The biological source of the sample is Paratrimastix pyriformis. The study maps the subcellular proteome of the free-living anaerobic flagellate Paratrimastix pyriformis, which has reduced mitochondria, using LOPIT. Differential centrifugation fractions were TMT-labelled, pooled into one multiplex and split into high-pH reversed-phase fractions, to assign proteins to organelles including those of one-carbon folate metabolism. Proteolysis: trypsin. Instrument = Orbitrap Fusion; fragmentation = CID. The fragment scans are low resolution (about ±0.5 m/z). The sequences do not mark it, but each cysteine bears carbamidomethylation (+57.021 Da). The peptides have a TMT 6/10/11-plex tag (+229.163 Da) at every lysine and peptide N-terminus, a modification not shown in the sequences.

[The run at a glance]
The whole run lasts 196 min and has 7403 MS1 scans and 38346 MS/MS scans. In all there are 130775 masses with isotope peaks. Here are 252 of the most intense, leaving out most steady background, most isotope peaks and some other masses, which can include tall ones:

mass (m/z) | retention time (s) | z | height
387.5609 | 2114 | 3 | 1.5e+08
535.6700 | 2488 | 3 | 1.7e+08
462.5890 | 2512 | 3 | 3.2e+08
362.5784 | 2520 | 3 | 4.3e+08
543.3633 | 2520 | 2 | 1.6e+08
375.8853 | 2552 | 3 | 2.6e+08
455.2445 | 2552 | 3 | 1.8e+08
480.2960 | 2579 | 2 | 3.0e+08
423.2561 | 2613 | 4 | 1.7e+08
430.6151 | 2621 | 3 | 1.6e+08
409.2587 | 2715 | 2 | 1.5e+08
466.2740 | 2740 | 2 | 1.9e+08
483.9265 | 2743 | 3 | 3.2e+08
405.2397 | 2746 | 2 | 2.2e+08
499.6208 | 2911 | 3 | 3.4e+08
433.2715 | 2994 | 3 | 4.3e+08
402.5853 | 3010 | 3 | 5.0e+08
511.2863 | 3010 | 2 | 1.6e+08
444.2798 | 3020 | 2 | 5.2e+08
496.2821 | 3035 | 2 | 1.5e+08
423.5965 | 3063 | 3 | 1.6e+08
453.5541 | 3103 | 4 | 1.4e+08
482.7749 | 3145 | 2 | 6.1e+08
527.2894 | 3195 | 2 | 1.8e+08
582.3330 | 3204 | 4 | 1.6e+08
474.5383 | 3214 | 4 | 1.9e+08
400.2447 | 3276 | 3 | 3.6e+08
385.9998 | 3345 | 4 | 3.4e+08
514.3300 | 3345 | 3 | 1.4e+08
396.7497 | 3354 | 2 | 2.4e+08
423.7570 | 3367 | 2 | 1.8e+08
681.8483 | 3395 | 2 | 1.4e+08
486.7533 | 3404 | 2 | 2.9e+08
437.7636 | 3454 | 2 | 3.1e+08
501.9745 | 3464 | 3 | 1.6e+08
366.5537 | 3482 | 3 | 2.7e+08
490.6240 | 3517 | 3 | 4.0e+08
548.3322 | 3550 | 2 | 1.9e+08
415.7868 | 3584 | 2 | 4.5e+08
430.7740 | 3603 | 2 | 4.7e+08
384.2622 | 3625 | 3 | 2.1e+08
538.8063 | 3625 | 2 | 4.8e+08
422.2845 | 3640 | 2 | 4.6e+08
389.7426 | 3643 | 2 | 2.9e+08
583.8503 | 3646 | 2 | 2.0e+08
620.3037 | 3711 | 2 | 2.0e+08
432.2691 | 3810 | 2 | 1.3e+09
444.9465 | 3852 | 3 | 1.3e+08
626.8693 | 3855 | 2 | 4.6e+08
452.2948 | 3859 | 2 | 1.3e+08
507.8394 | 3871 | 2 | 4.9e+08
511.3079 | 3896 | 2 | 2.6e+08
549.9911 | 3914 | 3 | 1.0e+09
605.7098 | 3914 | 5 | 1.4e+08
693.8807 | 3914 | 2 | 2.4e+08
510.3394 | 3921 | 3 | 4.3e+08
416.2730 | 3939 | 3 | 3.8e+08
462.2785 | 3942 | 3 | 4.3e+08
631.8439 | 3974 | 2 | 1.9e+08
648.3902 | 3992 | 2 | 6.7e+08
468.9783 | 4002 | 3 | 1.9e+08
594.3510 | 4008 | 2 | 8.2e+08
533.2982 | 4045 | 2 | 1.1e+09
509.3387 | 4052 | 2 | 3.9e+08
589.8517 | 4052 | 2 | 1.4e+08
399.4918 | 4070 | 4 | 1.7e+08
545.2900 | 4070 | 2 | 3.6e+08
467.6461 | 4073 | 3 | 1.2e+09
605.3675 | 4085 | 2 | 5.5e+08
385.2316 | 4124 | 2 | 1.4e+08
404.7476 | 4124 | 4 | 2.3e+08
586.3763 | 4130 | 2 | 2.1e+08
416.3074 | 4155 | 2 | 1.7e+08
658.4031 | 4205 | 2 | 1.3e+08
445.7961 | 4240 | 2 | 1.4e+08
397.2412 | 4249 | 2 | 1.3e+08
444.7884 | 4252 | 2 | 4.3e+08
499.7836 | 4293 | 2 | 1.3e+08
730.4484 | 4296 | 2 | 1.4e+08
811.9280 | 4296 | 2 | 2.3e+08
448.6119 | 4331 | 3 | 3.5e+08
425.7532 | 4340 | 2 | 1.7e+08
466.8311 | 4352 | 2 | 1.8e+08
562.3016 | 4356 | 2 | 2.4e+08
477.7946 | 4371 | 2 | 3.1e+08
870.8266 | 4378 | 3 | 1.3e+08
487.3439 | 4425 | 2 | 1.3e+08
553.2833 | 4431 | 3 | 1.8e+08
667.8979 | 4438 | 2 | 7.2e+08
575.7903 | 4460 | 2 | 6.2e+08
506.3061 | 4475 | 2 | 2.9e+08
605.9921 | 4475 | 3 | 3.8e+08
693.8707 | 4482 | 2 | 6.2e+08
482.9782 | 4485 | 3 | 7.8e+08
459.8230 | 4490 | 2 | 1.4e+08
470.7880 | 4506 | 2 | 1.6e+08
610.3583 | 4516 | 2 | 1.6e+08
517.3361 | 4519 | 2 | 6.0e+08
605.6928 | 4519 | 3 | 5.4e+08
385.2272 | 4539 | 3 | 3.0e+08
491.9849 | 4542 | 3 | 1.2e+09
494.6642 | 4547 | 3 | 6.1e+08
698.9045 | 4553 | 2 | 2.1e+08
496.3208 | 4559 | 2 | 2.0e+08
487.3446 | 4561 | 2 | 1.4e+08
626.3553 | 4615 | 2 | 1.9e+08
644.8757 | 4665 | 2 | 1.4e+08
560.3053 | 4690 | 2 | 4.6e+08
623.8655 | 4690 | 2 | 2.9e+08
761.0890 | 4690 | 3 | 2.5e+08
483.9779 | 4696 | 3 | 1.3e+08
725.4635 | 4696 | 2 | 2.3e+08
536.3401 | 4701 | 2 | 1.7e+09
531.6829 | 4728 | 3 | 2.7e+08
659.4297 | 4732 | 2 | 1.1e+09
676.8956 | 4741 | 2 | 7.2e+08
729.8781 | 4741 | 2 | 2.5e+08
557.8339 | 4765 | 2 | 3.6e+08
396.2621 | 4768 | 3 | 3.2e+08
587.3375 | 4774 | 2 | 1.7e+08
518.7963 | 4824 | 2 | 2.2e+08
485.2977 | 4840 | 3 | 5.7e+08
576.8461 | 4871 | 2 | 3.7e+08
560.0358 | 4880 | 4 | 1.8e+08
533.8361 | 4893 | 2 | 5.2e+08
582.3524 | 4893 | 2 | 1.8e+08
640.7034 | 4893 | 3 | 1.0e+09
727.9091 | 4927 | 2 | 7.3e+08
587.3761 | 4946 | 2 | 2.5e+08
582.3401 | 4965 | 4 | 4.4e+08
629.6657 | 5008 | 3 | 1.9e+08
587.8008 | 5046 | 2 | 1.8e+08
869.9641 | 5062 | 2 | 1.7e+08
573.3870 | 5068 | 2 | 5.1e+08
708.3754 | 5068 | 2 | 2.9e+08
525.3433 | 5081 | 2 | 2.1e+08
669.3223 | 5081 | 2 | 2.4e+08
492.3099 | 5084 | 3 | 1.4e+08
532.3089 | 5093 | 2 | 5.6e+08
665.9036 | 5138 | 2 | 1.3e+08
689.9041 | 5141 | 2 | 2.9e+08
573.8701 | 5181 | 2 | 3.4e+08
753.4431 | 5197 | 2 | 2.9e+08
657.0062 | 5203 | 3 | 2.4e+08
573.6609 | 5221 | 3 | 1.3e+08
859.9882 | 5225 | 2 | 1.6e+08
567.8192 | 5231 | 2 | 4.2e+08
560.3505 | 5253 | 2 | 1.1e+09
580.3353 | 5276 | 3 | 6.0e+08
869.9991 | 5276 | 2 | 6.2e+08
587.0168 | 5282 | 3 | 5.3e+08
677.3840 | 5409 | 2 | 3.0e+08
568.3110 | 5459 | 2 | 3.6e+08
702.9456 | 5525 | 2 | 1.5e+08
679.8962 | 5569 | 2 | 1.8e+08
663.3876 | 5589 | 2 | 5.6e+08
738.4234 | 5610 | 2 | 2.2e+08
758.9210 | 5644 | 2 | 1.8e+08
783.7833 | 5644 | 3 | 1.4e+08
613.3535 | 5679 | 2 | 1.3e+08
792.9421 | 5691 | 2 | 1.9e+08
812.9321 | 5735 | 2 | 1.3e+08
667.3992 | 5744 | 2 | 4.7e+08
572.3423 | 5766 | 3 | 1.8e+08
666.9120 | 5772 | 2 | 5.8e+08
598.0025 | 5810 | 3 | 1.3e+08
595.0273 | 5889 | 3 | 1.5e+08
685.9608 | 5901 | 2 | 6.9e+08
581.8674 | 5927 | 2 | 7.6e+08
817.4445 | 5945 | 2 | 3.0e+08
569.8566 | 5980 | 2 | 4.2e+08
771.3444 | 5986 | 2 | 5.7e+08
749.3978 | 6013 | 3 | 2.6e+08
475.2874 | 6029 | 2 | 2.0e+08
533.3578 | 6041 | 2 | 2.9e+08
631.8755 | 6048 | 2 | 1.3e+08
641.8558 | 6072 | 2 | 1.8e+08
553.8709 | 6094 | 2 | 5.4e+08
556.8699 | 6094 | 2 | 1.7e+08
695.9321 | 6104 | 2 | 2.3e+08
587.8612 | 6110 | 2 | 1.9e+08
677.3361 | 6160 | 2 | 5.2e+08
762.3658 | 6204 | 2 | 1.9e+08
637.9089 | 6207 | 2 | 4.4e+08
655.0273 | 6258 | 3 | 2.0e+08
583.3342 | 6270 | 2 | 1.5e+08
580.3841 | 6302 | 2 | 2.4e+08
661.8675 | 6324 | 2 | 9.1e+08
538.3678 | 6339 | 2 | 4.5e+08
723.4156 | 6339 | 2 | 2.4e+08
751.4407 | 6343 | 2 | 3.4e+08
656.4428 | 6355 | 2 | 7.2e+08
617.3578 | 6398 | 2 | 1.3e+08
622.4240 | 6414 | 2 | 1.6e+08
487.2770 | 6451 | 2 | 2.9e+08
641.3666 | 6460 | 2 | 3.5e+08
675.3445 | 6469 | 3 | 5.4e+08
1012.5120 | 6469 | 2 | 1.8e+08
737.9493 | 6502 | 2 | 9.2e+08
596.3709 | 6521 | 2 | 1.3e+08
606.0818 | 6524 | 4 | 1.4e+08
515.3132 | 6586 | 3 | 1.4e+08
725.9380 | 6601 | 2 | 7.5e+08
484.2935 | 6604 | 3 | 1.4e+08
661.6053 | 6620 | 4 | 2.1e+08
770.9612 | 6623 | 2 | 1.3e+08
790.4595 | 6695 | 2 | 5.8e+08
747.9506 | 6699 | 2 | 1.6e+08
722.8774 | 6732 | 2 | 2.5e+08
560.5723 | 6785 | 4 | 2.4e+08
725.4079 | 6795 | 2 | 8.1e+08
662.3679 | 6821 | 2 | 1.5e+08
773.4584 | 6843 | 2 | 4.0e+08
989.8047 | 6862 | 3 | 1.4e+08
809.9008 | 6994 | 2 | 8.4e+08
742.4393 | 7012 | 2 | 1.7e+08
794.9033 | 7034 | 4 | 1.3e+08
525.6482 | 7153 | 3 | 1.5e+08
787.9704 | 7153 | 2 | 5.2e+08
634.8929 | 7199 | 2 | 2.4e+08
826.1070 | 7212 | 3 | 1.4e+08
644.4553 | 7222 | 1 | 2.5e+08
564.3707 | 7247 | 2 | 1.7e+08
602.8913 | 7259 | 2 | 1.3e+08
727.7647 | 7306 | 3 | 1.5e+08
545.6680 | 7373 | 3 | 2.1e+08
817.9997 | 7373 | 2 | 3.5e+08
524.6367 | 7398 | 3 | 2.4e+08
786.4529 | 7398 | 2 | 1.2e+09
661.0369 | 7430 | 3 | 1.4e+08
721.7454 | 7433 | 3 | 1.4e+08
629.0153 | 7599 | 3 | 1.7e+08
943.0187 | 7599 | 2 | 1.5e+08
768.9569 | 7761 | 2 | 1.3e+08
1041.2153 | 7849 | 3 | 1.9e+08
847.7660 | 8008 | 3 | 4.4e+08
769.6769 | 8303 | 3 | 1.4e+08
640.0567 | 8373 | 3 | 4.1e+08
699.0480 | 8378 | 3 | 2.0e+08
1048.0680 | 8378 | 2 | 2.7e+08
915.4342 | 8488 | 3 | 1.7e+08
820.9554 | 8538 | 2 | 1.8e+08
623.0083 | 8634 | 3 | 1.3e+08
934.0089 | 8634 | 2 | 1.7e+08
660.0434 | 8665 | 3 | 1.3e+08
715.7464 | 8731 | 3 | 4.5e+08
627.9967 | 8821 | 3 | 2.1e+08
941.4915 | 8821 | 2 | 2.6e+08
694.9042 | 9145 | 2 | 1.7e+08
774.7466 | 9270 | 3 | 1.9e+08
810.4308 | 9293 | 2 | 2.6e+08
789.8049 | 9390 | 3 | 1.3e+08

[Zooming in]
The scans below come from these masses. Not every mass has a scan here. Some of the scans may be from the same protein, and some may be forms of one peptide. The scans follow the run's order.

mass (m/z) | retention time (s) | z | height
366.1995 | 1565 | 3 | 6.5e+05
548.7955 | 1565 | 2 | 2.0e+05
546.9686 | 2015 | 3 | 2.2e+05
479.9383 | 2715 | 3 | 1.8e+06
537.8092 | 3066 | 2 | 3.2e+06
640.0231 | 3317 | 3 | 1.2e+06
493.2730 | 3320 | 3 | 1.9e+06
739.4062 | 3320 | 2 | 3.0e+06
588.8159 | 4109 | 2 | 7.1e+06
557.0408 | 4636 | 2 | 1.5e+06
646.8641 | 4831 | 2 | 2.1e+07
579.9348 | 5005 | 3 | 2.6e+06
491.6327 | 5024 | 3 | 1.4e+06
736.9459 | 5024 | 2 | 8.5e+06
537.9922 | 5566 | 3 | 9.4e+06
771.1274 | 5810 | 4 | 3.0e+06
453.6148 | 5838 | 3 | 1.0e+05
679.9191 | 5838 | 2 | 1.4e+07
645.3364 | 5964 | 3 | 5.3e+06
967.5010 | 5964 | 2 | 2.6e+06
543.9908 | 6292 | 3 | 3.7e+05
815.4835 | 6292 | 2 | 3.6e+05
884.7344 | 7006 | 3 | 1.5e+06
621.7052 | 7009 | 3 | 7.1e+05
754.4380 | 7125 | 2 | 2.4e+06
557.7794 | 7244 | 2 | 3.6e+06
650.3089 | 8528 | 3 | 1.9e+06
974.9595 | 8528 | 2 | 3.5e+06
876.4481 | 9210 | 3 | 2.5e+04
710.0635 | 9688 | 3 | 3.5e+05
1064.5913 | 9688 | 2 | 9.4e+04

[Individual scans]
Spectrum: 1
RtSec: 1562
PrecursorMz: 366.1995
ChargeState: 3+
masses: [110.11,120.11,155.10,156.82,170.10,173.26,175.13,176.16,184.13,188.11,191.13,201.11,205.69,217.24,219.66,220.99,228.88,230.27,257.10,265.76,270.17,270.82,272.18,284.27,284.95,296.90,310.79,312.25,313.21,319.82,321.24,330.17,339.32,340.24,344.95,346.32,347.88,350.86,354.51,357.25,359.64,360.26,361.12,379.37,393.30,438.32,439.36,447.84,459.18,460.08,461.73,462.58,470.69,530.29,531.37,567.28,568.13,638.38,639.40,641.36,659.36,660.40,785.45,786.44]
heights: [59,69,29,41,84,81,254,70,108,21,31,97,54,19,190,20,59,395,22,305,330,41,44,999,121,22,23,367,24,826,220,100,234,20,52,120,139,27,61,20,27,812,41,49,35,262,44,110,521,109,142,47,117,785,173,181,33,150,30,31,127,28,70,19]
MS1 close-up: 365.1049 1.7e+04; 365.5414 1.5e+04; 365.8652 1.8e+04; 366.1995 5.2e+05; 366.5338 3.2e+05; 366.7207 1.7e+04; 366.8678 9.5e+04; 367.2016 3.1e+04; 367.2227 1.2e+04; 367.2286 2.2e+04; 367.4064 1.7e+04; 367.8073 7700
Peak annotations: 284.27 b3++, 319.82 b4++, 360.26 parent-H2O+++, 530.29 y4, 459.18 y3, 230.27 y3++, 312.25 y2, 265.76 y4++, 438.32 b2, 175.13 y1, 339.32 a1, 321.24 y5-H2O++, 219.66 b2++, 567.28 b3, 531.37 y4 isotope, 638.38 b4, 461.73 b6++, 659.36 y5, 460.08 y3 isotope, 184.13 b1++, 330.17 y5++, 785.45 b5, 120.11 imm F, 110.11 imm H, 439.36 b2 isotope, 393.30 b5++, 568.13 b3 isotope, 641.36 y5-H2O, 639.40 b4 isotope, 660.40 y5 isotope, 786.44 b5 isotope
Likeliest peptide: HAEAFHR
Posterior probability: 99%
From: Transmembrane protein (PAPYR_3475, A0ABQ8UMN6)

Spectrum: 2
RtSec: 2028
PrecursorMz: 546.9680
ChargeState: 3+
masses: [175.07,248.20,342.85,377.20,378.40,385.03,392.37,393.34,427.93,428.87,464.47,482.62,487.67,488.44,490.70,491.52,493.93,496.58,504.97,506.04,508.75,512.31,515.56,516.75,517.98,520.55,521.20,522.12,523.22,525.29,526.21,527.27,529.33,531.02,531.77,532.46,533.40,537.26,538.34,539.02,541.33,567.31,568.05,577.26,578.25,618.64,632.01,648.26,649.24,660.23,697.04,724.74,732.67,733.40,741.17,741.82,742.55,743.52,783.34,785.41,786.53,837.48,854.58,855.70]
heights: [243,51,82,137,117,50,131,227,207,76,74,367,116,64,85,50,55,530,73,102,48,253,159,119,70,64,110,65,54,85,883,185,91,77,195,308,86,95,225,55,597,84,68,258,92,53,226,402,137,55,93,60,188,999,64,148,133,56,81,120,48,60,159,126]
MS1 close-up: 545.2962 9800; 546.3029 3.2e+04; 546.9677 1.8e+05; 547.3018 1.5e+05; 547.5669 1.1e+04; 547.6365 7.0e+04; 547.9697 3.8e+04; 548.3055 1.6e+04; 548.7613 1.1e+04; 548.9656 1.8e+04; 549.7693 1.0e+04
Peak annotations: 541.33 parent-H2O+++, 496.58 b7++, 648.26 y6, 577.26 y5, 175.07 y1, 393.34 y7++, 632.01 b10++, 427.93 b6++, 531.77 b8++, 854.58 b6, 377.20 y3, 649.24 y6 isotope, 392.37 b5++, 785.41 y7, 578.25 y5 isotope, 567.31 b9++, 464.47 y9++, 837.48 b6-NH3, 786.53 y7 isotope
Likeliest peptide: RVQVAAHAAESDR
Posterior probability: 99%
From: Lebercilin domain-containing protein (PAPYR_10270, A0ABQ8UAK1)

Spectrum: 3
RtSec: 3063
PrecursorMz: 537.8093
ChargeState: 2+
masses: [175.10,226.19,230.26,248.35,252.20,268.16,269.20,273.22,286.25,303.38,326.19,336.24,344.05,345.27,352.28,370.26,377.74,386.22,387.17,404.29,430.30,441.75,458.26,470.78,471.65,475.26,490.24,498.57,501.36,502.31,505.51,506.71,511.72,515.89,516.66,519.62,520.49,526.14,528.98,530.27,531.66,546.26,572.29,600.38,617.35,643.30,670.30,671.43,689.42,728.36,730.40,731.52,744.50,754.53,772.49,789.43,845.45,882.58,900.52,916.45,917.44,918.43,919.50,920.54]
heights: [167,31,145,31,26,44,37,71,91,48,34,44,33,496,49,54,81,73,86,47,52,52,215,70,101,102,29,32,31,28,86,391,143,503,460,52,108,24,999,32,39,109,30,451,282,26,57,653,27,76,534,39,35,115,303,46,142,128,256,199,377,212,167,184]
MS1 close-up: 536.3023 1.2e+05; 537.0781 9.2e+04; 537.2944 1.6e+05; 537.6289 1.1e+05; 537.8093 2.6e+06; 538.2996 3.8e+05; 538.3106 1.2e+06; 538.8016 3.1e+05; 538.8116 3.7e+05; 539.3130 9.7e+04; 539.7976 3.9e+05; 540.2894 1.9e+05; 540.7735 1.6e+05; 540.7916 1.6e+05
Peak annotations: 528.98 parent-H2O++, 671.43 b5, 730.40 y7, 345.27 b1, 600.38 b4, 772.49 b6, 617.35 y6, 900.52 b7, 458.26 b2, 175.10 y1, 882.58 b7-H2O, 754.53 b6-H2O, 546.26 y5, 475.26 y4, 286.25 y2-NH3, 387.17 y3-NH3, 386.22 y3-H2O, 430.30 a2, 404.29 y3, 731.52 y7 isotope, 744.50 a6, 501.36 a3
Likeliest peptide: DLAAATQR
Posterior probability: 99%
From: Lebercilin domain-containing protein (PAPYR_10270, A0ABQ8UAK1)

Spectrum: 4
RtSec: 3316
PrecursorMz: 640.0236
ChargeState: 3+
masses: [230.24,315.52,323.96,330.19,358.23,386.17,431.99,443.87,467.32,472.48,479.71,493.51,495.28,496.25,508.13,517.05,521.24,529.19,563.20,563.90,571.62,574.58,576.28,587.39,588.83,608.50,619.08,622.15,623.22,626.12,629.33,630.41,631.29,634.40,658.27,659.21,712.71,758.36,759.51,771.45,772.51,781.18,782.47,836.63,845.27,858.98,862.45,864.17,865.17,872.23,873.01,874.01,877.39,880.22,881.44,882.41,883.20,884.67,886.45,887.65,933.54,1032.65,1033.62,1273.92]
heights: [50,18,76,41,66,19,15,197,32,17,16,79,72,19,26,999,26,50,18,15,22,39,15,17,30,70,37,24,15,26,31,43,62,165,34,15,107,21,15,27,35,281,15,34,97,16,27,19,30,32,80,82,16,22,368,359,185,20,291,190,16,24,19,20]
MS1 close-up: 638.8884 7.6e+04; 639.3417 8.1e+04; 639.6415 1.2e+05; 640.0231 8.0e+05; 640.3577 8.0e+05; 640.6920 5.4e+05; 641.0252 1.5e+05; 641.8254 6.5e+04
Peak annotations: 517.05 y7++, 886.45 b5, 781.18 y11++, 443.87 b5++, 634.40 parent-H2O+++, 712.71 y10++, 845.27 y5-NH3, 493.51 b6++, 495.28 b2, 358.23 b1, 630.41 a3, 330.19 a1, 574.58 y8++, 658.27 b3, 629.33 y3-NH3, 771.45 b4, 862.45 y5, 1032.65 y7, 758.36 y4-NH3, 496.25 b2 isotope, 1033.62 y7 isotope, 933.54 y6, 659.21 b3 isotope
Likeliest peptide: QHYLDVASENKR
Posterior probability: 99%
From: Thioredoxin reductase (PAPYR_1168, A0ABQ8US97)

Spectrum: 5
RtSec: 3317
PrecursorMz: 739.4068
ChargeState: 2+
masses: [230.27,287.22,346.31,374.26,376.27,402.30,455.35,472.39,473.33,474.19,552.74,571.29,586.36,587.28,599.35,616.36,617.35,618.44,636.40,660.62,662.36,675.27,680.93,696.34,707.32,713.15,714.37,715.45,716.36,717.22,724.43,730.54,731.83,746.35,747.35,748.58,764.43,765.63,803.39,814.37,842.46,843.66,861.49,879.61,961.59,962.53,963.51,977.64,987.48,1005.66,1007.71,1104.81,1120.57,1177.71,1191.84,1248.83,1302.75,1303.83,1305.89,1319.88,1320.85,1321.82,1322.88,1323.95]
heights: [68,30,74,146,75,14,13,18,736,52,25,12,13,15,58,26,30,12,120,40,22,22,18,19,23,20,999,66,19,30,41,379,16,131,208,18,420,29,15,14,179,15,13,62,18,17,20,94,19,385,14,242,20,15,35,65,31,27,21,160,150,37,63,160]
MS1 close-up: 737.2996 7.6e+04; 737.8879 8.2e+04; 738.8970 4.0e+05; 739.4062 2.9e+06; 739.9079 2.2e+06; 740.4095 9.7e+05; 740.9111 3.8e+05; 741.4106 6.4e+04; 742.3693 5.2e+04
Peak annotations: 714.37 b5, 473.33 y2, 764.43 y4, 1005.66 b7, 730.54 parent-H2O++, 747.35 y4-NH3, 842.46 b6, 374.26 b2, 636.40 y3, 376.27 y1, 346.31 a2, 715.45 b5 isotope, 879.61 y5, 599.35 b4, 474.19 y2 isotope, 287.22 b1, 765.63 y4 isotope, 552.74 y7++, 987.48 b7-H2O, 696.34 b5-H2O
Likeliest peptide: GSPQDQYPK
Posterior probability: 99%
From: Molybdenum cofactor sulfurase (PAPYR_3385, A0ABQ8US68)

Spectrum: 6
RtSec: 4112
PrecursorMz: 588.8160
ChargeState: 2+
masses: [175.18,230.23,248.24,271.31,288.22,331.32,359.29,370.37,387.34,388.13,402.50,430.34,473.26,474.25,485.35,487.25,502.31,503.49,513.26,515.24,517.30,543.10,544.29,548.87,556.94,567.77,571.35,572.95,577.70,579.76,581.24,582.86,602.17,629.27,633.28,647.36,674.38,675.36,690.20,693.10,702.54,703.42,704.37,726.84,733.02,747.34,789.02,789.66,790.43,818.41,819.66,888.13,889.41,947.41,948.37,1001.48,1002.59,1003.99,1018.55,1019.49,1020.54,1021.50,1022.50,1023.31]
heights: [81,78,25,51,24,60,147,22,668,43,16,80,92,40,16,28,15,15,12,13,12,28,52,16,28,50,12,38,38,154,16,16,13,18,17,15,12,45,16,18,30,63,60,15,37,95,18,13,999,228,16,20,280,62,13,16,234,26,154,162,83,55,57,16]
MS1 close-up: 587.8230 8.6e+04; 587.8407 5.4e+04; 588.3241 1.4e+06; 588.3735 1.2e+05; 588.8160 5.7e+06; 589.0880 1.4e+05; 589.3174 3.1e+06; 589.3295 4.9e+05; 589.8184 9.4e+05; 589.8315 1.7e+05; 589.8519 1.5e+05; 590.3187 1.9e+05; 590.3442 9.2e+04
Peak annotations: 790.43 b6, 387.34 y3, 889.41 b7, 1002.59 b8, 818.41 y8, 579.76 parent-H2O++, 359.29 b1, 747.34 y7, 175.18 y1, 430.34 b2, 331.32 a1, 544.29 b4, 271.31 y2-NH3, 675.36 b5, 487.25 b3, 288.22 y2, 370.37 y3-NH3
Likeliest peptide: EAGGMDVIR
Posterior probability: 99%
From: Molybdenum cofactor sulfurase (PAPYR_3385, A0ABQ8US68)

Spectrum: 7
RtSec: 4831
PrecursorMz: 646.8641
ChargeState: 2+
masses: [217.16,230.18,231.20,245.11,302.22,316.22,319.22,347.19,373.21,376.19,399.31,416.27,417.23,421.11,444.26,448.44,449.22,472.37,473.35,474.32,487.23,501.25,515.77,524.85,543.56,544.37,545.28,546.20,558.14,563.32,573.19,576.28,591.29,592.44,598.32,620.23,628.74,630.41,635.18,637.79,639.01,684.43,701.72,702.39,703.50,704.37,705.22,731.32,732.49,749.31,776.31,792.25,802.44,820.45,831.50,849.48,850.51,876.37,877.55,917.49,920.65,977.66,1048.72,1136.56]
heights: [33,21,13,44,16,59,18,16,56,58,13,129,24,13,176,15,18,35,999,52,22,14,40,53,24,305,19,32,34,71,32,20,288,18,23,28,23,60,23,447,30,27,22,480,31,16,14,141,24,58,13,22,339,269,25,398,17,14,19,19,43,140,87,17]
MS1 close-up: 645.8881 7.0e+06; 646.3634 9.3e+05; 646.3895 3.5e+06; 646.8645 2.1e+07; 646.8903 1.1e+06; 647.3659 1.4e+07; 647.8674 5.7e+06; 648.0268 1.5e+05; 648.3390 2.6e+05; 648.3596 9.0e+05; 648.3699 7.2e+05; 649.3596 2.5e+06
Peak annotations: no assignments
Likeliest peptide: no peptide assigned

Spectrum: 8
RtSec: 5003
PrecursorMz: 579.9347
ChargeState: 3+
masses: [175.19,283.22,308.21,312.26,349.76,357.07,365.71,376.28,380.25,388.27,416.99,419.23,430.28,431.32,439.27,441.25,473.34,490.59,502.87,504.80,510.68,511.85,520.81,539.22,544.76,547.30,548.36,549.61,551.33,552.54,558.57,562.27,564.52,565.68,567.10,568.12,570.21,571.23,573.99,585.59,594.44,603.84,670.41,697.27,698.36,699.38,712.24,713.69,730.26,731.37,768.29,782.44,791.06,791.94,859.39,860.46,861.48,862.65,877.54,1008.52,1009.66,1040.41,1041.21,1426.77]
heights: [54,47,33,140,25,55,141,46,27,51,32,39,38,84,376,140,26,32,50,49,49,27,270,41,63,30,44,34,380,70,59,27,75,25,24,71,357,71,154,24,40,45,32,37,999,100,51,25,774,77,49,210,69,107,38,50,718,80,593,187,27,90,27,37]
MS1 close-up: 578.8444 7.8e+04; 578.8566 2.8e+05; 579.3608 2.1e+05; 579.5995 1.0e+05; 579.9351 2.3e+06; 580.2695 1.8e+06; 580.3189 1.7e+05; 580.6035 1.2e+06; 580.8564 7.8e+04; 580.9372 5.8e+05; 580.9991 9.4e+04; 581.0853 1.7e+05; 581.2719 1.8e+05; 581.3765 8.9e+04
Peak annotations: 698.36 b4, 730.26 y5, 861.48 b5, 877.54 y6, 551.33 b3, 439.27 y6++, 570.21 y4, 520.81 y7++, 782.44 b10++, 1008.52 b6, 573.99 parent-H2O+++, 365.71 y5++, 441.25 y3, 312.26 y2, 699.38 b4 isotope, 1040.41 y7, 431.32 b5++, 862.65 b5 isotope, 731.37 y5 isotope, 571.23 y4 isotope, 175.19 y1, 388.27 b2, 504.80 b6++, 594.44 y8++, 430.28 y6-H2O++, 859.39 y6-H2O, 1426.77 b9, 670.41 a4, 1009.66 b6 isotope
Likeliest peptide: SAYFYFCEEHR
Posterior probability: 99%
From: Thioredoxin reductase (PAPYR_1168, A0ABQ8US97)

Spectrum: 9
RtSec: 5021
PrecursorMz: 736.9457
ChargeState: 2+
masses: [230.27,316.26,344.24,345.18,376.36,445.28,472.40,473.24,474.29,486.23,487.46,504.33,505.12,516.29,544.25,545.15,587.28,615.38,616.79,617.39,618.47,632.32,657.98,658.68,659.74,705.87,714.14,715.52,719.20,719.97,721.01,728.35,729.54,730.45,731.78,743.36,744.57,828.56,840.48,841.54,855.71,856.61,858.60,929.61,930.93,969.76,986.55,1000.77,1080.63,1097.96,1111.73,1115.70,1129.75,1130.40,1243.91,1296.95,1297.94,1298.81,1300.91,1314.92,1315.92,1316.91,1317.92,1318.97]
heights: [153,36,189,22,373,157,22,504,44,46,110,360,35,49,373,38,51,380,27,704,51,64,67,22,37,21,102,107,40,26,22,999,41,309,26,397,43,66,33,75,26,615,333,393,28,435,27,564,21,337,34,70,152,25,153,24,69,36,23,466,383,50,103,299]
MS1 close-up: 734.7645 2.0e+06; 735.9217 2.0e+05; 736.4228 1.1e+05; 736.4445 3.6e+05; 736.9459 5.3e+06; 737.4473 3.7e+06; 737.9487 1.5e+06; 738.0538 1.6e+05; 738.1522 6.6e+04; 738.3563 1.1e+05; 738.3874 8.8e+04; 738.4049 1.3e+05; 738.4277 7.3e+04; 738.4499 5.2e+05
Peak annotations: 728.35 parent-H2O++, 617.39 y3, 856.61 b6, 1000.77 y7, 473.24 b2, 969.76 b7, 743.36 b5, 929.61 y6, 615.38 b4, 376.36 y1, 544.25 b3, 504.33 y2, 858.60 y5, 730.45 y4, 344.24 b1, 445.28 a2, 1129.75 y8, 487.46 y2-NH3, 715.52 a5, 841.54 y5-NH3, 828.56 a6, 587.28 a4, 618.47 y3 isotope, 516.29 a3, 474.29 b2 isotope, 545.15 b3 isotope, 316.26 a1, 1111.73 y8-H2O, 1080.63 b8-NH3
Likeliest peptide: NEAAQILQK
Posterior probability: 99%
From: Molybdenum cofactor sulfurase (PAPYR_3385, A0ABQ8US68)

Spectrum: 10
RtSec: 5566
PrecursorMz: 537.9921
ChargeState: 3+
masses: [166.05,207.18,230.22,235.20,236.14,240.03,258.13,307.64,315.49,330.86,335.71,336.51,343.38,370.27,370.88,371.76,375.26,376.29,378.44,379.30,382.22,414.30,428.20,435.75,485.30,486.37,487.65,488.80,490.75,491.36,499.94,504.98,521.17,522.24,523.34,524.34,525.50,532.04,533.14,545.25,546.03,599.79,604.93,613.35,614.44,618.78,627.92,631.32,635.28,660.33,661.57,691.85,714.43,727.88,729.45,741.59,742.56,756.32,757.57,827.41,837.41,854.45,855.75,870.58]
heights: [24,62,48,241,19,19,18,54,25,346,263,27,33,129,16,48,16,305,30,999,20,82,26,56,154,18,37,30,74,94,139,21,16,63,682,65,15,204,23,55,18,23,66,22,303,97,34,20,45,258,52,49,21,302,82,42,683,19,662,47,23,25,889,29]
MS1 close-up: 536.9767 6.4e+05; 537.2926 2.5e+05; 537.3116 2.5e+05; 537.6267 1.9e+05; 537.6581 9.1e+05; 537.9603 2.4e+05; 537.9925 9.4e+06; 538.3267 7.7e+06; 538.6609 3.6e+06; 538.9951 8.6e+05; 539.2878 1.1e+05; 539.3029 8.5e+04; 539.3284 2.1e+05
Peak annotations: 379.30 y4++, 855.75 b6, 742.56 b5, 523.34 y2, 757.57 y4, 330.86 y3++, 376.29 y1, 614.44 b4, 660.33 y3, 532.04 parent-H2O+++, 485.30 b3, 499.94 y6++, 618.78 b9++, 414.30 b2, 524.34 y2 isotope, 435.75 y5++, 371.76 b5++, 635.28 y9++, 343.38 b1, 870.58 y5, 599.79 y8++, 486.37 b3 isotope
Likeliest peptide: LAAEQLPHFK
Posterior probability: 99%
From: Molybdenum cofactor sulfurase (PAPYR_3385, A0ABQ8US68)

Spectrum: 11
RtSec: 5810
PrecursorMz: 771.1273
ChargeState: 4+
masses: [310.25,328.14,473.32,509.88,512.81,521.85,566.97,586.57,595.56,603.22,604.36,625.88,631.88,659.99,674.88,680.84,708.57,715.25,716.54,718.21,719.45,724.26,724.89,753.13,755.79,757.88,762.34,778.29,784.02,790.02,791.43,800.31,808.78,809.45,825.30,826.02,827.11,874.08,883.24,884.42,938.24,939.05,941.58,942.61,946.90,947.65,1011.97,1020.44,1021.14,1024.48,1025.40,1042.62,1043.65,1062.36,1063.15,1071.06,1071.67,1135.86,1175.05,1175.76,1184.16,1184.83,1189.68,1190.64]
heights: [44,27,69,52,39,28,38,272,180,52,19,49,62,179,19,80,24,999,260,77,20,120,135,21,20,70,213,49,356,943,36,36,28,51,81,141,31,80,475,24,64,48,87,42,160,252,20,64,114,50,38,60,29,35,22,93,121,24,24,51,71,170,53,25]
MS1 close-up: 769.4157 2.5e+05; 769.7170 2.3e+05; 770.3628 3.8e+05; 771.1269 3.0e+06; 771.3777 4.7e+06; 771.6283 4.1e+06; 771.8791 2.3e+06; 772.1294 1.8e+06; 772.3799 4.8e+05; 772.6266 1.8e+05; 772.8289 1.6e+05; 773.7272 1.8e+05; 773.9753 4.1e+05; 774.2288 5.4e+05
Peak annotations: 715.25 b4, 790.02 y20+++, 883.24 y15++, 784.02 y20-H2O+++, 595.56 y10++ or b8++, 659.99 y11++, 946.90 y16++ or b14++, 724.26 y12++, 1071.06 y18++, 941.58 b6, 825.30 y14++, 1184.16 y20++, 473.32 b2, 1042.62 b7, 942.61 b6 isotope, 1043.65 b7 isotope, 1135.86 y19++
Likeliest peptide: NELEPETFQDTTEEGNPWGIRPHR
Posterior probability: 99%
From: Molybdenum cofactor sulfurase (PAPYR_3385, A0ABQ8US68)

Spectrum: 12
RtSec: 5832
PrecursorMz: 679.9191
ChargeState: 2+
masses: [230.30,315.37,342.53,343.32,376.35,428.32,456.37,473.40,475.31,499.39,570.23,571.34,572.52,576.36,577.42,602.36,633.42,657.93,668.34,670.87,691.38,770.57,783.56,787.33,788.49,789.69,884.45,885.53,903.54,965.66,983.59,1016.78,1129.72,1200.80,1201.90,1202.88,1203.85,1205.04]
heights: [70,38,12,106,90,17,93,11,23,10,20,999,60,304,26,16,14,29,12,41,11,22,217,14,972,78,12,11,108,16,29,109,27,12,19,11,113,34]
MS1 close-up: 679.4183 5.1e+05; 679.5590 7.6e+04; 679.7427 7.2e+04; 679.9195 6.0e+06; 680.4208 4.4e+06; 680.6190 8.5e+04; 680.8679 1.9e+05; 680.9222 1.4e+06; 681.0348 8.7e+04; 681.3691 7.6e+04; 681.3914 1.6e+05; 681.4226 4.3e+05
Peak annotations: 571.34 b3, 788.49 y5, 576.36 y3, 783.56 b5, 1016.78 y7, 903.54 y6, 343.32 b1, 456.37 b2, 376.35 y1, 572.52 b3 isotope, 670.87 parent-H2O++, 315.37 a1, 983.59 b7, 577.42 y3 isotope, 475.31 y2, 770.57 y5-H2O, 428.32 a2
Likeliest peptide: LIDPDTVK
Posterior probability: 99%
From: Proteasome subunit alpha type-6-B (PAPYR_4888, A0ABQ8UIP3)

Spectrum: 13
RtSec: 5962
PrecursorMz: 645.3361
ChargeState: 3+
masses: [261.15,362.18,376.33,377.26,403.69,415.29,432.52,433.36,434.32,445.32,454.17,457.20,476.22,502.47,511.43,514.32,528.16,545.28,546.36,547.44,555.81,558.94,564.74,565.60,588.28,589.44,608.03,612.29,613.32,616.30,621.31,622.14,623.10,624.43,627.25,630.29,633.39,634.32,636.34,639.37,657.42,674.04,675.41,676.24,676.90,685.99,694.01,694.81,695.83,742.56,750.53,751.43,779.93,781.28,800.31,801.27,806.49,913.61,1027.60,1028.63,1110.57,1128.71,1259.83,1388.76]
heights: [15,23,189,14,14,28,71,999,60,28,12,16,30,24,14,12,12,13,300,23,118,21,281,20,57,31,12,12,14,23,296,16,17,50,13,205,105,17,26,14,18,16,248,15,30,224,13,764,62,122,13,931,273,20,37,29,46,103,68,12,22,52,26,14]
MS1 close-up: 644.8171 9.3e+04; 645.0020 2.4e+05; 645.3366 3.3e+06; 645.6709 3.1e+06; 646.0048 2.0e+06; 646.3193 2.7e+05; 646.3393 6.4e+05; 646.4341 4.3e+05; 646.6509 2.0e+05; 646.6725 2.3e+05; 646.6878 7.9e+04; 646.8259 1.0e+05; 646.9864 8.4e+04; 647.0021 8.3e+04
Peak annotations: 433.36 y2, 751.43 b11++, 694.81 b10++, 546.36 y3, 621.31 b9-H2O++, 564.74 b8++, 779.93 b12++, 675.41 y4, 685.99 b10-H2O++, 630.29 b9++, 376.33 y1, 742.56 b11-H2O++, 555.81 b8-H2O++, 913.61 b6, 1027.60 b7, 434.32 y2 isotope, 588.28 b3, 1128.71 b8, 806.49 y5, 800.31 b5, 445.32 y6-H2O++, 415.29 y2-H2O, 502.47 y7-H2O++, 616.30 y9-H2O++, 547.44 y3 isotope, 1110.57 b8-H2O, 558.94 y8-H2O++, 676.24 y4 isotope, 377.26 y1 isotope, 1028.63 b7 isotope
Likeliest peptide: DENPDLNTMELGK
Posterior probability: 99%
From: Thioredoxin reductase (PAPYR_1168, A0ABQ8US97)

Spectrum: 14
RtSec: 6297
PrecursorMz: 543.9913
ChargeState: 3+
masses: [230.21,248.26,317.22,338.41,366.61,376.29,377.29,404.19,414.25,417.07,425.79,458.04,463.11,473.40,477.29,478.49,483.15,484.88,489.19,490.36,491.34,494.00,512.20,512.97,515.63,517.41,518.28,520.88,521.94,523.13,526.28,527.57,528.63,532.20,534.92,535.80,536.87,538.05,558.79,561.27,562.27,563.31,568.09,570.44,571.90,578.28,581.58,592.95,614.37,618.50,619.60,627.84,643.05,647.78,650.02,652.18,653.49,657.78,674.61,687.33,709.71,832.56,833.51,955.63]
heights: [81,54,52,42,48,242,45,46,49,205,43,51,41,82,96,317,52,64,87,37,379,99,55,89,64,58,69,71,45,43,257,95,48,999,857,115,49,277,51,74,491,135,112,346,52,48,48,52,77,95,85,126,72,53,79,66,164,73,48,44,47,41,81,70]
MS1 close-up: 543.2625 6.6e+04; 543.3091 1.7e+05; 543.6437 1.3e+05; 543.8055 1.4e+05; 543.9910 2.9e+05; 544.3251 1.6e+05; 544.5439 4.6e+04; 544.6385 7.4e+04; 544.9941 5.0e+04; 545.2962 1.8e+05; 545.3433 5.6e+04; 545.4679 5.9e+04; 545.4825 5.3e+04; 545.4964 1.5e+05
Peak annotations: 534.92 b8++, 562.27 y3, 491.34 y2, 570.44 b9++, 478.49 b7++, 538.05 parent-H2O+++, 376.29 y1, 563.31 y3 isotope, 627.84 b10++, 473.40 y2-H2O, 955.63 b7, 414.25 b2, 377.29 y1 isotope
Likeliest peptide: IAQLENGLADK
Posterior probability: 90%
From: Lebercilin domain-containing protein (PAPYR_10270, A0ABQ8UAK1)

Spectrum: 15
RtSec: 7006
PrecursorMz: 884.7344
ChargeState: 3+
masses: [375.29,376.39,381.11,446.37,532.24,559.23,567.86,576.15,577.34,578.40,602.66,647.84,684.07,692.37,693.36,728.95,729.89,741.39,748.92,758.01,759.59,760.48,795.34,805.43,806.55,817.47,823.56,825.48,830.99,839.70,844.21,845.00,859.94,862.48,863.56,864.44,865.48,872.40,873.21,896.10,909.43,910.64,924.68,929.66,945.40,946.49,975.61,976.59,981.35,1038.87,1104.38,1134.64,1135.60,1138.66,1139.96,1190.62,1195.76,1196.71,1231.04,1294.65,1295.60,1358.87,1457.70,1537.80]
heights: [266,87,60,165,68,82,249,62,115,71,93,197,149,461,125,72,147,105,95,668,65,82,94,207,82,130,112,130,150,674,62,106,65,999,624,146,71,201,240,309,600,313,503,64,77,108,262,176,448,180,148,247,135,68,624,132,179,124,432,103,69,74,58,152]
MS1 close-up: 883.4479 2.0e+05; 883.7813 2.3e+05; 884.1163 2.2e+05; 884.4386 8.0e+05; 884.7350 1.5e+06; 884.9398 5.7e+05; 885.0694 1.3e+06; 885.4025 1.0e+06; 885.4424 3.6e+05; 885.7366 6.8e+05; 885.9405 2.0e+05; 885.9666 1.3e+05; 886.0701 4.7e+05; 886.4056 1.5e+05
Peak annotations: 862.48 y8, 839.70 b13++, 758.01 b12++, 863.56 y8 isotope, 1139.96 b19++, 909.43 b6, 924.68 b15++, 692.37 y6, 981.35 b16++, 896.10 b14++, 375.29 y3, 975.61 y9, 567.86 b9++, 1134.64 b9, 805.43 y7, 872.40 y16++, 647.84 b10++, 1038.87 b17++, 1195.76 y11, 976.59 y9 isotope, 446.37 y4, 1104.38 b18++, 1135.60 b9 isotope, 693.36 y6 isotope, 1196.71 y11 isotope, 577.34 y5, 1294.65 b10, 748.92 b12-H2O++, 795.34 b5, 376.39 y3 isotope, 806.55 y7 isotope, 1358.87 y12, 1295.60 b10 isotope, 1138.66 y10, 532.24 b8++, 929.66 y17++, 1457.70 b11
Likeliest peptide: TGCSCNPGACYGYLGIDMATVR
Posterior probability: 99%
From: Molybdenum cofactor sulfurase (PAPYR_3385, A0ABQ8US68)

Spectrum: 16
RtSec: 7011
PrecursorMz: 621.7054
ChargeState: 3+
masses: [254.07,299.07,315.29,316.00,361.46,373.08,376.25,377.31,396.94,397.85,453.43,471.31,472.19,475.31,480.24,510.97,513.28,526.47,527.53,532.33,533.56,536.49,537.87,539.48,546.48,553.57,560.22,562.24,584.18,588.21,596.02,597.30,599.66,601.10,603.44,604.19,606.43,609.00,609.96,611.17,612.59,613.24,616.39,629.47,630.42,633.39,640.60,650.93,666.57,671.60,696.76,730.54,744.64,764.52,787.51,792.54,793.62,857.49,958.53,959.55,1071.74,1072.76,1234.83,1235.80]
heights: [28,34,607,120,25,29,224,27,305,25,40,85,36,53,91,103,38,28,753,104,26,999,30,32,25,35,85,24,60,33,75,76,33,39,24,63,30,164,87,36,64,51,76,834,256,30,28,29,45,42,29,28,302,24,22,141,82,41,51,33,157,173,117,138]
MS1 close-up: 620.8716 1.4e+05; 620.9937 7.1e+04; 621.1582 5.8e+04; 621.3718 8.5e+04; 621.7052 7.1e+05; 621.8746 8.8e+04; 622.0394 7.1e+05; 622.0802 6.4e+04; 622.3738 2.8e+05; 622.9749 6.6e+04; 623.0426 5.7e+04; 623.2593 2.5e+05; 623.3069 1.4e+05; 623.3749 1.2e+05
Peak annotations: 536.49 b8++, 629.47 y4, 527.53 b8-H2O++, 315.29 y4++, 396.94 y5++, 744.64 b12++, 630.42 y4 isotope, 376.25 y1, 609.00 b9-H2O++, 1071.74 b8, 792.54 y5, 1234.83 b9, 532.33 y3, 480.24 b7++, 471.31 b2, 793.62 y5 isotope, 475.31 y2, 958.53 b7, 666.57 b10++, 671.60 b4, 857.49 b6, 472.19 b2 isotope, 959.55 b7 isotope, 640.60 y10++, 377.31 y1 isotope
Likeliest peptide: QILSADTLYPGVK
Posterior probability: 99%
From: TmcB/TmcC TPR repeats domain-containing protein (PAPYR_6521, A0ABQ8UM52)

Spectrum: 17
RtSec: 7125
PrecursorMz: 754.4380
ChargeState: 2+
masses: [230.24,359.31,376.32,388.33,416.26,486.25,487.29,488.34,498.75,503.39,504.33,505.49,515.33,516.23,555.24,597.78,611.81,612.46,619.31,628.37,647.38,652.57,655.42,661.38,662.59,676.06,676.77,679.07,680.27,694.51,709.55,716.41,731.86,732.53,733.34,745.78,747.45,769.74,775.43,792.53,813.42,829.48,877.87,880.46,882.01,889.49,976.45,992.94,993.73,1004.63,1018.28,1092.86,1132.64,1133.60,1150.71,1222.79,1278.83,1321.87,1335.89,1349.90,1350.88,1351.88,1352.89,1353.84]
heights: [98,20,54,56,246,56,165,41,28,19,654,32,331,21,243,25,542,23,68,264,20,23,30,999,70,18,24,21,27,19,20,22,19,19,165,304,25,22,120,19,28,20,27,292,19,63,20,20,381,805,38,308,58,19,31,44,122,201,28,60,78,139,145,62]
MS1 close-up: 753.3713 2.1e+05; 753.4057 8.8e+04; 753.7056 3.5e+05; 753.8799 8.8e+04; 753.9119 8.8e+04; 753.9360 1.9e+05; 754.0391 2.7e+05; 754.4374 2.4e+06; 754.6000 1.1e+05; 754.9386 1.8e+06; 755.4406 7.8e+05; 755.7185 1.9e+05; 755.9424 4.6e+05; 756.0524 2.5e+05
Peak annotations: 1004.63 b6, 504.33 y2, 993.73 y6, 515.33 b2, 1092.86 y7, 745.78 parent-H2O++, 880.46 y5, 628.37 b3, 416.26 b1, 733.34 y4, 487.29 a2 or y2-NH3, 775.43 b4, 619.31 y3, 889.49 b5, 1132.64 b7, 486.25 y2-H2O, 388.33 a1, 376.32 y1, 505.49 y2 isotope, 747.45 a4, 716.41 y4-NH3, 516.23 b2 isotope, 359.31 y1-NH3, 1133.60 b7 isotope
Likeliest peptide: WVLFNDQK
Posterior probability: 99%
From: Ubiquitin carboxyl-terminal hydrolase (PAPYR_1469, A0ABQ8UTS0)

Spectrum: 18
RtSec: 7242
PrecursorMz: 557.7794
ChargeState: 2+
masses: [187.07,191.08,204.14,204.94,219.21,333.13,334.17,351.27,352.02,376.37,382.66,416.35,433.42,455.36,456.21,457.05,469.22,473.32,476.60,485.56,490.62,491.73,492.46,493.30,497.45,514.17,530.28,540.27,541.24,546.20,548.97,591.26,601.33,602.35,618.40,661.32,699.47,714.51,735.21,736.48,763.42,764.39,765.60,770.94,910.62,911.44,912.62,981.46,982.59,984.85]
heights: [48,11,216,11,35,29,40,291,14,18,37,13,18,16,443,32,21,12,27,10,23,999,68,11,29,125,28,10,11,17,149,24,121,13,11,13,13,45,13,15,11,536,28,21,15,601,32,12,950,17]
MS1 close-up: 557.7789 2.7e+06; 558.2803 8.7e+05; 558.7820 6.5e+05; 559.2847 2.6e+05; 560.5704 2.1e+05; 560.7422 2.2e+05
Peak annotations: 982.59 b6, 911.44 b5, 764.39 b4, 351.27 y3, 204.14 y2, 548.97 parent-H2O++, 514.17 y4, 601.33 b3, 187.07 y2-NH3, 334.17 y3-NH3, 912.62 b5 isotope, 333.13 y3-H2O, 530.28 b2, 602.35 b3 isotope
Likeliest peptide: WNAYFAN
Posterior probability: 99%
From: Transmembrane protein (PAPYR_3475, A0ABQ8UMN6)

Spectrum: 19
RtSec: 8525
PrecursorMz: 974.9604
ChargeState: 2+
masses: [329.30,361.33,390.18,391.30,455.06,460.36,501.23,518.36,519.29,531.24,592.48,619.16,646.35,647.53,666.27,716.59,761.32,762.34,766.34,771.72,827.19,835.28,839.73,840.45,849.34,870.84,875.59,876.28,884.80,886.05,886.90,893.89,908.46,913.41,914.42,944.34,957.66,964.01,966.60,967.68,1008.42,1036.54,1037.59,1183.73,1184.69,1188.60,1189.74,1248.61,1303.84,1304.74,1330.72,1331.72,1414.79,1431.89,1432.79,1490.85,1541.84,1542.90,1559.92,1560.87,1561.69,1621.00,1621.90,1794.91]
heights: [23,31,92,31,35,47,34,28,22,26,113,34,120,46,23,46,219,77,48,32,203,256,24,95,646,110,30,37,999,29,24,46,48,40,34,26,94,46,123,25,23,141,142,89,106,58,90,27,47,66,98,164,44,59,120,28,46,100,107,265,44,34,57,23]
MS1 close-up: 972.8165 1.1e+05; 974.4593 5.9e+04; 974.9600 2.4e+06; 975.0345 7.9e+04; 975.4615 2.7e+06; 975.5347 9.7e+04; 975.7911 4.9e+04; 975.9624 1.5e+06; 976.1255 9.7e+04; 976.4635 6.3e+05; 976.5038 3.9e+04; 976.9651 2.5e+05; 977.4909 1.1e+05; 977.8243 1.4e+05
Peak annotations: 884.80 b13++, 849.34 b12++, 761.32 b5, 1036.54 b7, 646.35 b4, 1559.92 b11, 1542.90 b11-NH3, 1330.72 b9, 390.18 y3, 1183.73 b8, 762.34 b5 isotope, 1431.89 b10, 1188.60 y9, 908.46 b6, 766.34 y6, 460.36 b2, 647.53 b4 isotope, 1541.84 b11-H2O, 1414.79 b10-NH3, 913.41 y7, 619.16 y5, 501.23 y4-NH3, 361.33 b1, 391.30 y3 isotope, 518.36 y4, 531.24 b3
Likeliest peptide: MVADDFQFFTQHAY
Posterior probability: 99%
From: Proteasome subunit alpha type-6-B (PAPYR_4888, A0ABQ8UIP3)

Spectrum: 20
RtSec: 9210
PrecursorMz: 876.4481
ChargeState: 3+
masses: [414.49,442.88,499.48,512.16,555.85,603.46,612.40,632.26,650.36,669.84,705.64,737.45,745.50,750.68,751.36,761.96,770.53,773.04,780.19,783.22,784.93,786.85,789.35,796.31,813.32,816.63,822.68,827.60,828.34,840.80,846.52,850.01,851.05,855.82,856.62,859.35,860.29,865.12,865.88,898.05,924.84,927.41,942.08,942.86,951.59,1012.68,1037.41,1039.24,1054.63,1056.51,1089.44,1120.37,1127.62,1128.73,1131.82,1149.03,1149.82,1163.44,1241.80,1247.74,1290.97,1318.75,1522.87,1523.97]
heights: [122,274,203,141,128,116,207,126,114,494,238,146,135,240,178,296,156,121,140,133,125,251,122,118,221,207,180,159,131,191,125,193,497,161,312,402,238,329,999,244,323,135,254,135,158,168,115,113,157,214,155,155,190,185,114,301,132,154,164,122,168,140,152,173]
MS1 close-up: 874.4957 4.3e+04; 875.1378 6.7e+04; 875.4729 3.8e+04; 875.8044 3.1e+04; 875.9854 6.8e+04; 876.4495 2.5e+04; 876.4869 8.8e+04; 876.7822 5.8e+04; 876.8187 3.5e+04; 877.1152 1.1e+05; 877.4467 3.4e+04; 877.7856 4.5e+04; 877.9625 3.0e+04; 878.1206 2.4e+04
Peak annotations: 851.05 b13++, 669.84 b10++, 924.84 b14++, 442.88 b6++, 786.85 b12++, 1056.51 y8, 612.40 b9++, 499.48 b7++, 1127.62 y9, 751.36 b11++ or y19+++, 827.60 b5, 1089.44 b17++, 1163.44 b18++, 780.19 y6, 927.41 y7, 555.85 b8++, 632.26 y5-NH3, 414.49 b5++, 603.46 b3
Likeliest peptide: FPESHGLLLNYAEFMQAFQR
Posterior probability: 99%
From: TmcB/TmcC TPR repeats domain-containing protein (PAPYR_6521, A0ABQ8UM52)

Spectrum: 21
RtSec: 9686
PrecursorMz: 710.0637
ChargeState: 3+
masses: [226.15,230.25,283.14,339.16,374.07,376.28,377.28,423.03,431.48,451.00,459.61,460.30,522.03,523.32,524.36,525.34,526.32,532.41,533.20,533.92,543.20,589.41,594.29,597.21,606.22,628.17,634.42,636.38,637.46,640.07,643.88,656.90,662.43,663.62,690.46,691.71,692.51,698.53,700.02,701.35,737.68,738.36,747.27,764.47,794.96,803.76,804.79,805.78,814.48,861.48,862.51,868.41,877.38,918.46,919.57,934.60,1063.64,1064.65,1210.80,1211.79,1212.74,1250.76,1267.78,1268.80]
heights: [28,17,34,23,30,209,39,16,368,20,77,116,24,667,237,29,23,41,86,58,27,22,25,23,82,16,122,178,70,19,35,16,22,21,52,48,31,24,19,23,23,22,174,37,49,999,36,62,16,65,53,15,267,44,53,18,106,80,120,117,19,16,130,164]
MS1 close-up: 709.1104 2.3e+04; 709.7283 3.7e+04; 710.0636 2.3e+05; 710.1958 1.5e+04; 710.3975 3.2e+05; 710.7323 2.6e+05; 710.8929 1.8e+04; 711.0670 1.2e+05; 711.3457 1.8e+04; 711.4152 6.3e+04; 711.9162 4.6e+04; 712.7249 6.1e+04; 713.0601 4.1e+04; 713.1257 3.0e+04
Peak annotations: 803.76 b12++, 523.32 y2, 431.48 y5++, 877.38 b13++, 524.36 y2 isotope, 376.28 y1, 636.38 y3, 747.27 b11++, 1267.78 b9, 634.42 b9++, 1210.80 b8, 1063.64 b7, 533.20 y7++, 606.22 b8++, 1064.65 b7 isotope, 637.46 y3 isotope, 861.48 y5, 690.46 b4, 918.46 y6, 532.41 b7++, 377.28 y1 isotope, 764.47 y4, 934.60 b6
Likeliest peptide: LFSIDEEFGPQLFK
Posterior probability: 99%
From: Proteasome subunit alpha type-6-B (PAPYR_4888, A0ABQ8UIP3)

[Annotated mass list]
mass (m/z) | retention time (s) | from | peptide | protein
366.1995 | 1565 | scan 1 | HAEAFHR | Transmembrane protein (A0ABQ8UMN6)
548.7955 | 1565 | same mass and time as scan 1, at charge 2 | HAEAFHR | Transmembrane protein (A0ABQ8UMN6)
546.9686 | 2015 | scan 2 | RVQVAAHAAESDR | Lebercilin domain-containing protein (A0ABQ8UAK1)
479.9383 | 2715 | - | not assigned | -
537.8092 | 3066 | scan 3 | DLAAATQR | Lebercilin domain-containing protein (A0ABQ8UAK1)
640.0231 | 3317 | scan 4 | QHYLDVASENKR | Thioredoxin reductase (A0ABQ8US97)
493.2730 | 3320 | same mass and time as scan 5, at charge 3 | GSPQDQYPK | Molybdenum cofactor sulfurase (A0ABQ8US68)
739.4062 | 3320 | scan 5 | GSPQDQYPK | Molybdenum cofactor sulfurase (A0ABQ8US68)
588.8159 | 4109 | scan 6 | EAGGMDVIR | Molybdenum cofactor sulfurase (A0ABQ8US68)
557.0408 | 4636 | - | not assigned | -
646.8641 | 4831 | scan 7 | not assigned | -
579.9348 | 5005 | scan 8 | SAYFYFCEEHR | Thioredoxin reductase (A0ABQ8US97)
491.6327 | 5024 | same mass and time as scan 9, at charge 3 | NEAAQILQK | Molybdenum cofactor sulfurase (A0ABQ8US68)
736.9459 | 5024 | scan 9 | NEAAQILQK | Molybdenum cofactor sulfurase (A0ABQ8US68)
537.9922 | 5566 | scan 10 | LAAEQLPHFK | Molybdenum cofactor sulfurase (A0ABQ8US68)
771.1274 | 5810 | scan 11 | NELEPETFQDTTEEGNPWGIRPHR | Molybdenum cofactor sulfurase (A0ABQ8US68)
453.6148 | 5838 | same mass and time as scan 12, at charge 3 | LIDPDTVK | Proteasome subunit alpha type-6-B (A0ABQ8UIP3)
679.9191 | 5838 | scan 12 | LIDPDTVK | Proteasome subunit alpha type-6-B (A0ABQ8UIP3)
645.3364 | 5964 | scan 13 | DENPDLNTMELGK | Thioredoxin reductase (A0ABQ8US97)
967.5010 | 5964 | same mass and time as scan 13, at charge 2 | DENPDLNTMELGK | Thioredoxin reductase (A0ABQ8US97)
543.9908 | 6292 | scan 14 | IAQLENGLADK | Lebercilin domain-containing protein (A0ABQ8UAK1)
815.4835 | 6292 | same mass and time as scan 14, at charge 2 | IAQLENGLADK | Lebercilin domain-containing protein (A0ABQ8UAK1)
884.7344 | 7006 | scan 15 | TGCSCNPGACYGYLGIDMATVR | Molybdenum cofactor sulfurase (A0ABQ8US68)
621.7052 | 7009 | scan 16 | QILSADTLYPGVK | TmcB/TmcC TPR repeats domain-containing protein (A0ABQ8UM52)
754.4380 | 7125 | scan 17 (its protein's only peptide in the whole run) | WVLFNDQK | Ubiquitin carboxyl-terminal hydrolase (A0ABQ8UTS0) (rests on one peptide)
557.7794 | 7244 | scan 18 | WNAYFAN | Transmembrane protein (A0ABQ8UMN6)
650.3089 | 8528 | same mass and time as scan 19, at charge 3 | MVADDFQFFTQHAY | Proteasome subunit alpha type-6-B (A0ABQ8UIP3)
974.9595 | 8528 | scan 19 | MVADDFQFFTQHAY | Proteasome subunit alpha type-6-B (A0ABQ8UIP3)
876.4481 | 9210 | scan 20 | FPESHGLLLNYAEFMQAFQR | TmcB/TmcC TPR repeats domain-containing protein (A0ABQ8UM52)
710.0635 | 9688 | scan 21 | LFSIDEEFGPQLFK | Proteasome subunit alpha type-6-B (A0ABQ8UIP3)
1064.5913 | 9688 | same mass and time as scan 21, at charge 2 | LFSIDEEFGPQLFK | Proteasome subunit alpha type-6-B (A0ABQ8UIP3)

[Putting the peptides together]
- Scans 1 and 18: 2 peptides of Transmembrane protein (PAPYR_3475, A0ABQ8UMN6). These scans cover residues 19-25 and 227-233 of its 328 residues.
- Scans 2, 3 and 14: 3 peptides of Lebercilin domain-containing protein (PAPYR_10270, A0ABQ8UAK1). These scans cover residues 179-189, 304-316 and 322-329 of its 475 residues.
- Scans 4, 8 and 13: 3 peptides of Thioredoxin reductase (PAPYR_1168, A0ABQ8US97). These scans cover residues 19-29, 110-122 and 137-148 of its 208 residues.
- Scans 5, 6, 9, 10, 11 and 15: 6 peptides of Molybdenum cofactor sulfurase (PAPYR_3385, A0ABQ8US68). These scans cover residues 10-18, 94-103, 333-341, 391-399, 473-494 and 547-570 of its 614 residues.
- Scans 12, 19 and 21: 3 peptides of Proteasome subunit alpha type-6-B (PAPYR_4888, A0ABQ8UIP3). These scans cover residues 1731-1738, 1788-1801 and 1811-1824 of its 1914 residues.
- Scans 16 and 20: 2 peptides of TmcB/TmcC TPR repeats domain-containing protein (PAPYR_6521, A0ABQ8UM52). These scans cover residues 486-505 and 1427-1439 of its 1597 residues.